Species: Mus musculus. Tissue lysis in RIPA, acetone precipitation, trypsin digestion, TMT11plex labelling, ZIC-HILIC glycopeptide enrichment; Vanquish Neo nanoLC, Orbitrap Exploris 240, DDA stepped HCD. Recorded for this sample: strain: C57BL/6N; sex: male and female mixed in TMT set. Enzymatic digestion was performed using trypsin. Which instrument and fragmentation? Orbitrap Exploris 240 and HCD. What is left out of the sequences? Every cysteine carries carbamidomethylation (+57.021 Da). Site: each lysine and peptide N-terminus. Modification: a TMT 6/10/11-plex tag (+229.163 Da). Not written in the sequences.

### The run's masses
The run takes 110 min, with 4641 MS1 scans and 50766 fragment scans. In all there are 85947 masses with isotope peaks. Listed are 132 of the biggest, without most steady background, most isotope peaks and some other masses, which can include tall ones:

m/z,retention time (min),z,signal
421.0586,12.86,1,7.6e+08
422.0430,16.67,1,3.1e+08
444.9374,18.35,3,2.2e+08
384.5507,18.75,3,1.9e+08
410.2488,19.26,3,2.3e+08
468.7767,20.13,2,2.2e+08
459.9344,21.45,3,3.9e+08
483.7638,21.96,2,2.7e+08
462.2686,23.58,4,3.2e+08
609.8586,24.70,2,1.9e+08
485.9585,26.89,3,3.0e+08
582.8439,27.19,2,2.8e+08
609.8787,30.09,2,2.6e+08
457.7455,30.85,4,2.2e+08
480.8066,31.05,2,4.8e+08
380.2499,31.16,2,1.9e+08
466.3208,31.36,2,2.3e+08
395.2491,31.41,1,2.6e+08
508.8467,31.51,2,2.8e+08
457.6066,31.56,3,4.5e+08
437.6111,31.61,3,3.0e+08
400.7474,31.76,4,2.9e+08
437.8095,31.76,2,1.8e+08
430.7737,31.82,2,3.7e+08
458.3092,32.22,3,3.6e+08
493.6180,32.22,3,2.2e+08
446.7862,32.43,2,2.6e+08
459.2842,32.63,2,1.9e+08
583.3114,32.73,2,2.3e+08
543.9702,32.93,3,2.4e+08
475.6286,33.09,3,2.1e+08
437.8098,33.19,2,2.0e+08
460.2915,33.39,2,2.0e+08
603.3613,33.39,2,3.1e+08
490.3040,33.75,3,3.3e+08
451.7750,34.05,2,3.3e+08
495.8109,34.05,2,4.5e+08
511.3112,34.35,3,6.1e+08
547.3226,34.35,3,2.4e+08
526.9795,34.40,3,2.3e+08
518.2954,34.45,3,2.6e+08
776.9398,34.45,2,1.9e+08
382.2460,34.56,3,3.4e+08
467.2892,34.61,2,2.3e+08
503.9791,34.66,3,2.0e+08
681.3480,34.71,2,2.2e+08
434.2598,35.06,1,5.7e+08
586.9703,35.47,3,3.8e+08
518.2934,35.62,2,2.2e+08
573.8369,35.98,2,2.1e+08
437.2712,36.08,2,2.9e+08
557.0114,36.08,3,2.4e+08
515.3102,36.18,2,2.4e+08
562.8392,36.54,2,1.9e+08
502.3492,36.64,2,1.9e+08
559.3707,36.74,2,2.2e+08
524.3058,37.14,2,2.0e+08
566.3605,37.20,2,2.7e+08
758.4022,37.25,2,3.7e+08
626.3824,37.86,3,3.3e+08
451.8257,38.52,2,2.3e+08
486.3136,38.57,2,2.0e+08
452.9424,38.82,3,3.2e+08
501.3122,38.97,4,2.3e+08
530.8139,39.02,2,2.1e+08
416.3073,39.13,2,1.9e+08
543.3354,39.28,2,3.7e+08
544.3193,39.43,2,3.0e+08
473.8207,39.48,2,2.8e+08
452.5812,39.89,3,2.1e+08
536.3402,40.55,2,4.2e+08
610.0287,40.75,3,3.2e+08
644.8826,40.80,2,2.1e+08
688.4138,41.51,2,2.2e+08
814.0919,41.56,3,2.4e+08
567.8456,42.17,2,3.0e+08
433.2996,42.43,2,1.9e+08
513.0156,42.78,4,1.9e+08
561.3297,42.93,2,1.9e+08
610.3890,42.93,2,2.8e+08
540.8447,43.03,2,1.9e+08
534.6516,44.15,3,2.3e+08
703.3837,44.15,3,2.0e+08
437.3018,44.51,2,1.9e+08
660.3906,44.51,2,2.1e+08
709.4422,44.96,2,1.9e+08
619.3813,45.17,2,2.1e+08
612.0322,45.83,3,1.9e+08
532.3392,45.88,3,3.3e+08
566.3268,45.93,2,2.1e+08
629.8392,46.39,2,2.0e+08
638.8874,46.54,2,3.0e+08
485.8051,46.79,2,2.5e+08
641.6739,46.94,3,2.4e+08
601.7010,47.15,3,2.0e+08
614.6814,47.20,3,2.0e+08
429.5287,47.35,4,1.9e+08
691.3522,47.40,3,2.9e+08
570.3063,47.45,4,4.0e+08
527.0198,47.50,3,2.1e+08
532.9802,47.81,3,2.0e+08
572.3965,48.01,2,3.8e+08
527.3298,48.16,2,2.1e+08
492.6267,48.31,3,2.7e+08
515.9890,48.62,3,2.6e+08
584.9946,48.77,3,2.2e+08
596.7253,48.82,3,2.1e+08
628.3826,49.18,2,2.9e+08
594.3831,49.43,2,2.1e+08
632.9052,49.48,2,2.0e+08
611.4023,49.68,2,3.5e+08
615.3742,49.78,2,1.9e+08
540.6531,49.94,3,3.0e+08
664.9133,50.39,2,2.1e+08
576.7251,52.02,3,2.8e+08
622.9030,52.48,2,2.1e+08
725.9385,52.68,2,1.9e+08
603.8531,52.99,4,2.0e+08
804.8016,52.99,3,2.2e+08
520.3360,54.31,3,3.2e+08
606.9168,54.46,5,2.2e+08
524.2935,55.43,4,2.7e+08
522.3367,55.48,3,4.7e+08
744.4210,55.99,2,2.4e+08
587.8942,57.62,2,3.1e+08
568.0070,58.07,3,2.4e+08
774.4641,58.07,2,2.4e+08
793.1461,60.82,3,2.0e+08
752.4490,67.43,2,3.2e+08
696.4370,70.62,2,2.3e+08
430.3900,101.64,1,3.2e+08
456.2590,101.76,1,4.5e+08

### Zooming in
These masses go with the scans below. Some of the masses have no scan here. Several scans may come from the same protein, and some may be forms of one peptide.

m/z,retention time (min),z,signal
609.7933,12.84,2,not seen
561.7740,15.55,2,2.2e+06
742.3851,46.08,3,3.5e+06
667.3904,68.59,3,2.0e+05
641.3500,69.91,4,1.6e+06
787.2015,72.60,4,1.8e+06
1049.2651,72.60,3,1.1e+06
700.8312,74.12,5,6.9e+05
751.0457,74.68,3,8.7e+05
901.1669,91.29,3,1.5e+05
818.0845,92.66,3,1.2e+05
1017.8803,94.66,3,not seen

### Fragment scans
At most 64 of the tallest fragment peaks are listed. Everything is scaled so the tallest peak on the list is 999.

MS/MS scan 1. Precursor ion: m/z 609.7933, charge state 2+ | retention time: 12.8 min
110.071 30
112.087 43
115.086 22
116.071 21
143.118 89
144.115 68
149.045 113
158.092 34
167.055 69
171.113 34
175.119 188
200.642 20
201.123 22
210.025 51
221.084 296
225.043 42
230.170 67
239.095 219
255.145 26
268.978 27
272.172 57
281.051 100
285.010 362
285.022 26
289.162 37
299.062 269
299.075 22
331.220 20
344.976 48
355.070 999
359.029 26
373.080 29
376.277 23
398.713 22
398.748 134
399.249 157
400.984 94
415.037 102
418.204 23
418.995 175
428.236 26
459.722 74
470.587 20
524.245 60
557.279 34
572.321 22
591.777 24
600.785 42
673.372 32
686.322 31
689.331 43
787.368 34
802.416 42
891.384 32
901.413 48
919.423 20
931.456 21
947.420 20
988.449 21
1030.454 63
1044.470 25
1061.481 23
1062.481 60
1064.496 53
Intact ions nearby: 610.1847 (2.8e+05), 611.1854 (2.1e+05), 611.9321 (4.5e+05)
Interpreted peaks: 112.09 imm. R-17, 158.09 y1-17, 175.12 y1, 230.17 intact tag, 255.15 y2-17, 272.17 y2, 331.22 a1, 428.24 b2-18, 557.28 b3-17, 600.79 precursor-18^2+, 689.33 b4, 919.42 a6, 947.42 b6, 1044.47 b7
Assignment: ESQDEEPR
Reliability: 40%
Other possibilities: anything else - 60%
Protein: Epidermal growth factor receptor kinase substrate 8-like protein 2 (Eps8l2, Q99K30), if the peptide is right

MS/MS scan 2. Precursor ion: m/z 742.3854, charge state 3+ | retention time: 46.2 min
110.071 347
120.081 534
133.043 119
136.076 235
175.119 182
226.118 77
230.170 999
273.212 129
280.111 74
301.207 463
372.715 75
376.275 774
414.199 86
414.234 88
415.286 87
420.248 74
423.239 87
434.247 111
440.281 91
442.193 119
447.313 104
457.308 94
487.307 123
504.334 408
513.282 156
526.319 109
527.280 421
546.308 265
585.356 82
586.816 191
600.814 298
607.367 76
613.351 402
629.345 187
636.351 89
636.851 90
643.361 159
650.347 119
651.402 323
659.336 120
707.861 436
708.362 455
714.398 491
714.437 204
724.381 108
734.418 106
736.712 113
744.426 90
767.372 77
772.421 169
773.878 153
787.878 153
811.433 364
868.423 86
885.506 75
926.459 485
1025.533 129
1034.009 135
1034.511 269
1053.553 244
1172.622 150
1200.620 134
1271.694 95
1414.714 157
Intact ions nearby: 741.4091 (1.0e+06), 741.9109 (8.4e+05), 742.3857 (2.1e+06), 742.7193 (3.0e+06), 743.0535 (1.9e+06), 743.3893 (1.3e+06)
Interpreted peaks: 120.08 imm. F, 133.04 imm. C(cam), 230.17 intact tag, 273.21 a1, 301.21 b1, 376.28 y1, 434.25 b6^2+, 440.28 b2-17, 457.31 b2, 487.31 y2-17, 504.33 y2, 527.28 b8^2+, 600.81 b9^2+, 650.35 b10^2+, 707.86 b11^2+, 708.36 b11^2+ M+1, 736.71 precursor-17^3+, 787.88 b12^2+, 811.43 y4, 926.46 y5, 1025.53 y6, 1053.55 b8, 1172.62 a9, 1200.62 b9, 1414.71 b11
Assignment: ARPPSEGEFVDCFQK
Reliability: 99%
Protein: Epidermal growth factor receptor kinase substrate 8-like protein 2 (Eps8l2, Q99K30)

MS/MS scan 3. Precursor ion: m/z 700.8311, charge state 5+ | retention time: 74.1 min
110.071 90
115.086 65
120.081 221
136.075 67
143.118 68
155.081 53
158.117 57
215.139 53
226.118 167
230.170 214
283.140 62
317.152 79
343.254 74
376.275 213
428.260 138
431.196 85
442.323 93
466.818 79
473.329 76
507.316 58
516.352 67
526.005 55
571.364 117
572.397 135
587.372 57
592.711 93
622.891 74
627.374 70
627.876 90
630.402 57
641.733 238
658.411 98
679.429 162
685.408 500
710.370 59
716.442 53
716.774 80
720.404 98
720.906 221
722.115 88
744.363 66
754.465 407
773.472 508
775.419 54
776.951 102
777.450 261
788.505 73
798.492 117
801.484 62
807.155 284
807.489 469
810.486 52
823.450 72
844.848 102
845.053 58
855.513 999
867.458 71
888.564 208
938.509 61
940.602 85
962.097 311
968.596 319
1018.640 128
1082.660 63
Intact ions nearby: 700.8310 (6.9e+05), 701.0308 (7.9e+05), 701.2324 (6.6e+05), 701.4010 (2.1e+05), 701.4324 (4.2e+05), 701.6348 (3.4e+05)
Interpreted peaks: 120.08 imm. F, 155.08 internal GP, 215.14 internal LT, 226.12 internal PQ, 230.17 intact tag, 283.14 internal GPQ, 343.25 b1, 376.28 y1, 442.32 b2, 526.01 y7^3+, 571.36 b3, 592.71 y9^3+, 641.73 y10^3+, 679.43 y11^3+, 685.41 b4, 722.12 y12^3+, 754.47 y13^3+, 773.47 y14^3+, 788.51 y7^2+, 798.49 b5, 807.16 y15^3+, 807.49 y15^3+ M+1, 844.85 y16^3+, 845.05 y8^2+, 855.51 b6, 888.56 y9^2+, 940.60 a7, 962.10 y10^2+, 968.60 b7, 1018.64 y11^2+, 1082.66 y12^2+
Assignment: IVENLGILTGPQLFSLNKEELKK
Reliability: 99%
Protein: Epidermal growth factor receptor kinase substrate 8-like protein 2 (Eps8l2, Q99K30)

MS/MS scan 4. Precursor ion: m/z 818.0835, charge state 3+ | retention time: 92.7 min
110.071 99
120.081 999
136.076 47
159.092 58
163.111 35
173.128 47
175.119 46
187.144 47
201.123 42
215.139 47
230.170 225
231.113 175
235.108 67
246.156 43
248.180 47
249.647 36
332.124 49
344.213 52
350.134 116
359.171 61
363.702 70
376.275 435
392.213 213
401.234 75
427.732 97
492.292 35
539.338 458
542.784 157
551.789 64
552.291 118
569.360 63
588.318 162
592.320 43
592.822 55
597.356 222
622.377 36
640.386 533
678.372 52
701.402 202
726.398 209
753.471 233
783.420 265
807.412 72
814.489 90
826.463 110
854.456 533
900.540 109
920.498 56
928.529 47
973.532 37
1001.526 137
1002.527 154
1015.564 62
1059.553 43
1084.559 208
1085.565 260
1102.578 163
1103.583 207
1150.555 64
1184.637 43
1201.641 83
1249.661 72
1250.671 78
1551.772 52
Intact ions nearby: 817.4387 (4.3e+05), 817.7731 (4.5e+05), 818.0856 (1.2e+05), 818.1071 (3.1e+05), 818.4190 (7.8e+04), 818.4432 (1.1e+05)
Interpreted peaks: 120.08 imm. F, 159.09 imm. W, 175.12 y1, 230.17 intact tag, 246.16 y2, 492.29 y4, 588.32 b3, 678.37 y5, 701.40 b4, 807.41 y6, 814.49 b5, 920.50 y7, 928.53 b6, 1150.56 y9
Assignment: ETQILNCTLDDIEWFVAR
Reliability: 99%
Protein: Epidermal growth factor receptor kinase substrate 8-like protein 2 (Eps8l2, Q99K30)
Likely interfering peptide: NGPVEGAFTVFSDFLTYK [z=3] - 376.28 y1, 401.23 b2, 539.34 y2, 597.36 b4, 640.39 y3, 726.40 b5, 753.47 y4, 783.42 b6, 854.46 b7, 900.54 y5, 1001.53 b8, 1015.56 y6, 1102.58 b9, 1201.64 b10, 1249.66 y8

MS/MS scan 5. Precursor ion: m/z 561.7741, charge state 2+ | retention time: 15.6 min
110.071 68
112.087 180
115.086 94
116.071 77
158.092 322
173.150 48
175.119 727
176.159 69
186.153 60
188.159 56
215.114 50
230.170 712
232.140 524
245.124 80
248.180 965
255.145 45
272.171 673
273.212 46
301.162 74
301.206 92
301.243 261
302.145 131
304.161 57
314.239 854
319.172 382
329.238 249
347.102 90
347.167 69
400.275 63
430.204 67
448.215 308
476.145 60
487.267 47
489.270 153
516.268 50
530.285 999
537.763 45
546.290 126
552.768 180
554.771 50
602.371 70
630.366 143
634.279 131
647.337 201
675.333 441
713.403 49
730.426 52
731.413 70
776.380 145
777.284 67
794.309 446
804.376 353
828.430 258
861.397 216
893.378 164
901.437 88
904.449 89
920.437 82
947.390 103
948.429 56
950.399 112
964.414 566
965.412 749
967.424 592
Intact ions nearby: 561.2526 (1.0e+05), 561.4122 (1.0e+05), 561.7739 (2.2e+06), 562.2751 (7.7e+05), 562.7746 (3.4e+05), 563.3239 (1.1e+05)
Interpreted peaks: 112.09 imm. R-17, 158.09 y1-17, 175.12 y1, 230.17 intact tag, 245.12 y2-17, 301.16 y3-18, 301.24 a1, 302.15 y3-17, 319.17 y3, 329.24 b1, 347.10 internal CGE, 430.20 y4-18, 448.22 y4, 476.15 internal CGEE, 489.27 b2, 546.29 b3, 552.77 precursor-18^2+, 634.28 y6, 647.34 a4, 675.33 b4, 776.38 a5, 777.28 y7-17, 794.31 y7, 804.38 b5, 861.40 b6, 920.44 a7, 948.43 b7
Assignment: VCGEEGSR
Reliability: 99%
Protein: Epidermal growth factor receptor kinase substrate 8-like protein 2 (Eps8l2, Q99K30)

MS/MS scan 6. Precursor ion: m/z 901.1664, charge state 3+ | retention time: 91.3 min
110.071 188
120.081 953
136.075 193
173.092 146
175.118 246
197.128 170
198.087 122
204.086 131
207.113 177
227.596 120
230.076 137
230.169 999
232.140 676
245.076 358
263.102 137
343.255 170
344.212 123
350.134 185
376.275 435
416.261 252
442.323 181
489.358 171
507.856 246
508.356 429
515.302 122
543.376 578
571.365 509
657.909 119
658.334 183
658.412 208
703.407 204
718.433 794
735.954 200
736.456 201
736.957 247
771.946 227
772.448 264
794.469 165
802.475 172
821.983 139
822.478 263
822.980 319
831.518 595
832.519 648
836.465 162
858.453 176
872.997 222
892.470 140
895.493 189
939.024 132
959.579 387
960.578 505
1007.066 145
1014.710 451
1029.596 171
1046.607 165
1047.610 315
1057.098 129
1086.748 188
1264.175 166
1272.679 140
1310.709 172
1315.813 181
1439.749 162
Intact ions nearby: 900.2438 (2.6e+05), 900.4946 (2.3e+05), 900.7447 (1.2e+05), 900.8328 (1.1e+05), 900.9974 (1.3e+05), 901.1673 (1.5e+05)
Interpreted peaks: 175.12 y1, 230.17 intact tag, 232.14 y2, 344.21 b1, 658.33 b4, 771.95 b10^2+, 772.45 b10^2+ M+1, 836.47 b11^2+, 858.45 b6, 1007.07 b14^2+
Assignment: NANELSVLKDEVLEVLEDGR via the M+1 peak
Reliability: 70%
Other possibilities: anything else - 30%
Protein: Epidermal growth factor receptor kinase substrate 8-like protein 2 (Eps8l2, Q99K30), if the peptide is right

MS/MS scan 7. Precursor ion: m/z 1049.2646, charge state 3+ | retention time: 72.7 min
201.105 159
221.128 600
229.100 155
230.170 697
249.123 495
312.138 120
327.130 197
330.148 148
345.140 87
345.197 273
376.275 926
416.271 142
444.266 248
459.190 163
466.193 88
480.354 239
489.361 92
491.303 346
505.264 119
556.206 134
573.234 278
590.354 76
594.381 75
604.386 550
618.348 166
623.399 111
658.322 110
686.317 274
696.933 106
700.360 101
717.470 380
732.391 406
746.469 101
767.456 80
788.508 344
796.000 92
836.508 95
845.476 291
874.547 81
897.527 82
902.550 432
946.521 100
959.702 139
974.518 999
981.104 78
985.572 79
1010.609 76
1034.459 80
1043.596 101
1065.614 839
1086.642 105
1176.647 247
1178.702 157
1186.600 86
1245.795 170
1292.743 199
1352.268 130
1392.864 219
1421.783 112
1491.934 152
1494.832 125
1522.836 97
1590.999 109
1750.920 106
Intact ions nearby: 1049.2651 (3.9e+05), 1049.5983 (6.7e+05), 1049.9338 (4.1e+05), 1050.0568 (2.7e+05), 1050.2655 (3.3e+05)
Interpreted peaks: 230.17 intact tag, 327.13 internal PDN, 376.28 y1, 480.35 y4^2+, 489.36 y2, 505.26 b3, 590.35 a4, 618.35 b4, 623.40 y7^2+, 696.93 y8^2+, 732.39 b5, 746.47 y9^2+, 796.00 y10^2+, 845.48 b6, 946.52 a7, 959.70 y4, 974.52 b7, 1043.60 precursor-17^3+, 1086.64 y16^2+, 1186.60 b9, 1245.80 y7, 1392.86 y8, 1421.78 y22-17^2+, 1491.93 y9, 1591.00 y10
Assignment: GMSLNLEPDNVGVVVFGNDKLIK
Reliability: 99%
Protein: ATP synthase F(1) complex subunit alpha, mitochondrial (Atp5f1a, Q03265)

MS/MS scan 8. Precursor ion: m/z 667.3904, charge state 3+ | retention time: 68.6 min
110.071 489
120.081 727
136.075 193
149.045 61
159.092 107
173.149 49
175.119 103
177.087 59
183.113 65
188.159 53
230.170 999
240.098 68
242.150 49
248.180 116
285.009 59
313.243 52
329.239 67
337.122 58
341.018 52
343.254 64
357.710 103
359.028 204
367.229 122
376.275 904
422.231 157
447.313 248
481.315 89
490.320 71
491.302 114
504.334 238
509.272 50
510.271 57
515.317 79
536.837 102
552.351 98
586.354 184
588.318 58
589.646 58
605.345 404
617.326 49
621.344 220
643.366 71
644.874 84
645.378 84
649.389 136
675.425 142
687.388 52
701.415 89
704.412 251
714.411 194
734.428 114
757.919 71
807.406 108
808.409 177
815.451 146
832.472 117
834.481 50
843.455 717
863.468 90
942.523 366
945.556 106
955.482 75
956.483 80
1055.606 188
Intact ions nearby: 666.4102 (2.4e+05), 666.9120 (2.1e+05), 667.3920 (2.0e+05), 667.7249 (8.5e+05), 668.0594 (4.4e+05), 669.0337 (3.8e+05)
Interpreted peaks: 159.09 imm. W, 230.17 intact tag, 329.24 b1, 376.28 y1, 491.30 y2, 515.32 b2, 586.35 b3, 588.32 y3-17, 605.35 y3, 687.39 y4-17, 704.41 y4, 714.41 b4, 734.43 y11-18^2+, 815.45 y5-17, 832.47 y5, 843.46 b5, 942.52 b6, 945.56 y6, 1055.61 b7
Assignment: VWAQEVLLQVNDK
Reliability: 99%
Protein: Epidermal growth factor receptor kinase substrate 8-like protein 2 (Eps8l2, Q99K30)

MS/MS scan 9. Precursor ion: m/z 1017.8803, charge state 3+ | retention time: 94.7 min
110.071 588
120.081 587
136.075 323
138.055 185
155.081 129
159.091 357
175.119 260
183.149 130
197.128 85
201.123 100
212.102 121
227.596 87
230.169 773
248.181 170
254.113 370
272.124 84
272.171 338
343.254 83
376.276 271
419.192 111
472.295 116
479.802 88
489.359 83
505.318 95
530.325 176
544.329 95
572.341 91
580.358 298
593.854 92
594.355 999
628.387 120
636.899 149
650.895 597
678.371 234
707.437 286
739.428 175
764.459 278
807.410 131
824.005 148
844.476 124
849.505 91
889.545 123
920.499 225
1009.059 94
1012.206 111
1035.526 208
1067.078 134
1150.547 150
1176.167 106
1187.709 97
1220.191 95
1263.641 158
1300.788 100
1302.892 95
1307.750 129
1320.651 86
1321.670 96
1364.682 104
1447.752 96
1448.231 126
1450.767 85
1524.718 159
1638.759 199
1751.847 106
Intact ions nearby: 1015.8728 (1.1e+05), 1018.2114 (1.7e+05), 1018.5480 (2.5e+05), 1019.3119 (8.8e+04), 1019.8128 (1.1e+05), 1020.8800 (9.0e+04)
Against scan 4, this peptide measures about 599.39 Da heavier. Shared peaks include that scan's y1, y5, y6, y7 and y9. Shifted by that mass: scan 4's b3 to 1187.71 (b6 here), b4 to 1300.79 (b7 here).
Interpreted peaks: 120.08 imm. F, 159.09 imm. W, 175.12 y1, 230.17 intact tag, 343.25 b1, 472.30 b2, 479.80 b4^2+, 530.33 b5^2+, 594.36 b6^2+, 650.90 b7^2+, 678.37 y5, 707.44 b8^2+, 764.46 b9^2+, 807.41 y6, 844.48 b10^2+, 920.50 y7, 1009.06 b13^2+, 1012.21 precursor-17^3+, 1035.53 y8, 1150.55 y9, 1187.71 b6, 1263.64 y10, 1300.79 b7, 1364.68 y11, 1524.72 y12, 1638.76 y13, 1751.85 y14
Assignment: IEKETQILNCTLDDIEWFVAR
Reliability: 99%
Protein: Epidermal growth factor receptor kinase substrate 8-like protein 2 (Eps8l2, Q99K30)

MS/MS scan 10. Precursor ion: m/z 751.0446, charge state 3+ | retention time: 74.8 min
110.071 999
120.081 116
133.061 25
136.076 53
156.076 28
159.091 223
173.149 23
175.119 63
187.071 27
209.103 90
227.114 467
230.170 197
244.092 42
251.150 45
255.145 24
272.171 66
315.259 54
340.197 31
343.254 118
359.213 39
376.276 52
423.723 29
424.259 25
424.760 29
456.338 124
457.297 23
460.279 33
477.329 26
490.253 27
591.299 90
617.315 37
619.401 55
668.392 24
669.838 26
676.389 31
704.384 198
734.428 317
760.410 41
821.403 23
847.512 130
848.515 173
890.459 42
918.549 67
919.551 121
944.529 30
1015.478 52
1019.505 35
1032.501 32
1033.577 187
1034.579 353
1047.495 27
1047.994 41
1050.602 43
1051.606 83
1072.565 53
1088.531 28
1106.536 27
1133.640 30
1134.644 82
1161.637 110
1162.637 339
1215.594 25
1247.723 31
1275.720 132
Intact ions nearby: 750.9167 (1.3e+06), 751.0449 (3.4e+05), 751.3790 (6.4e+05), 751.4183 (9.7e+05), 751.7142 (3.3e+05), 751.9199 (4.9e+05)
Interpreted peaks: 159.09 imm. W, 175.12 y1, 230.17 intact tag, 255.15 y2-17, 272.17 y2, 359.21 b1, 423.72 y6^2+, 490.25 b2, 591.30 b3, 676.39 a4, 704.38 b4, 890.46 b5, 1015.48 y8-17, 1019.51 b6, 1032.50 y8, 1088.53 b7-18, 1106.54 b7, 1215.59 y10-17
Assignment: EMTLWESLGETWMRPR
Reliability: 99%
Protein: Epidermal growth factor receptor kinase substrate 8-like protein 2 (Eps8l2, Q99K30)

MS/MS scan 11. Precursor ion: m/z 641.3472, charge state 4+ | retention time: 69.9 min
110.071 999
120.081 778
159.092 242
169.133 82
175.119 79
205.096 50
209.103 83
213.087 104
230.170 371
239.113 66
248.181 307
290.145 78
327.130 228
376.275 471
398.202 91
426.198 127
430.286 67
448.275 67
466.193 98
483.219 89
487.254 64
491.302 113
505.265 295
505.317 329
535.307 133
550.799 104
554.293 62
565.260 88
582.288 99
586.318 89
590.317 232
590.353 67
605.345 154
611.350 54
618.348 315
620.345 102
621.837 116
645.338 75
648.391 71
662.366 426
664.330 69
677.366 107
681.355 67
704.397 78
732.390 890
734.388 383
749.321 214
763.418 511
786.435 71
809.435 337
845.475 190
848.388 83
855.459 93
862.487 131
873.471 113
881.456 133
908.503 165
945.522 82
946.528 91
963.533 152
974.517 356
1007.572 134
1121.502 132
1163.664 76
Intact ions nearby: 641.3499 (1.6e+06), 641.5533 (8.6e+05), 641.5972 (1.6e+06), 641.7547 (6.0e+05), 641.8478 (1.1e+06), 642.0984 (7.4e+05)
Against scan 7, the neutral mass is about 583.41 Da lighter. The peaks in common include that scan's b3, b4, b5, b6, b7 and y1. Moved by the same mass: that scan's y8 to 809.44 (y5 here), y9 to 908.50 (y6 here), y10 to 1007.57 (y7 here).
Interpreted peaks: 120.08 imm. F, 230.17 intact tag, 327.13 internal PDN, 376.28 y1, 426.20 internal PDNV, 483.22 internal PDNVG, 487.25 b3-18, 491.30 y2, 505.27 b3, 582.29 internal PDNVGV, 590.35 a4, 605.35 y3, 618.35 b4, 645.34 y4-17, 662.37 y4, 704.40 a5, 732.39 b5, 809.44 y5, 845.48 b6, 908.50 y6, 946.53 a7, 974.52 b7, 1007.57 y7, 1163.66 y9
Assignment: GMSLNLEPDNVGVVVFGNDK
Reliability: 99%
Protein: ATP synthase F(1) complex subunit alpha, mitochondrial (Atp5f1a, Q03265)

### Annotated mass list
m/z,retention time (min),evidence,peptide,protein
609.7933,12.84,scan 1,ESQDEEPR (only a guess),"Eps8l2, if the peptide is right"
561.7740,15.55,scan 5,VCGEEGSR,Eps8l2
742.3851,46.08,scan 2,ARPPSEGEFVDCFQK,Eps8l2
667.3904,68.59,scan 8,VWAQEVLLQVNDK,Eps8l2
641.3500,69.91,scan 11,GMSLNLEPDNVGVVVFGNDK,Atp5f1a
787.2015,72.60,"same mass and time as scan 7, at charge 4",GMSLNLEPDNVGVVVFGNDKLIK,Atp5f1a
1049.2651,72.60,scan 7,GMSLNLEPDNVGVVVFGNDKLIK,Atp5f1a
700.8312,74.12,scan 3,IVENLGILTGPQLFSLNKEELKK,Eps8l2
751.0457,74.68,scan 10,EMTLWESLGETWMRPR,Eps8l2
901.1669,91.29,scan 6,NANELSVLKDEVLEVLEDGR via the M+1 peak (uncertain),"Eps8l2, if the peptide is right"
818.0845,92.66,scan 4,ETQILNCTLDDIEWFVAR,Eps8l2
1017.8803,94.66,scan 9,IEKETQILNCTLDDIEWFVAR,Eps8l2

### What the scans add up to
- Scans 2, 3, 4, 5, 8, 9 and 10: 7 peptides of Epidermal growth factor receptor kinase substrate 8-like protein 2 (Eps8l2, Q99K30). These scans cover residues 87-99, 255-275, 309-323, 391-406 and 649-679 of its 729 residues. Scans 1 and 6 may belong here too.
- Scans 7 and 11: 2 peptides of ATP synthase F(1) complex subunit alpha, mitochondrial (Atp5f1a, Q03265). These scans cover residues 104-126 of its 553 residues.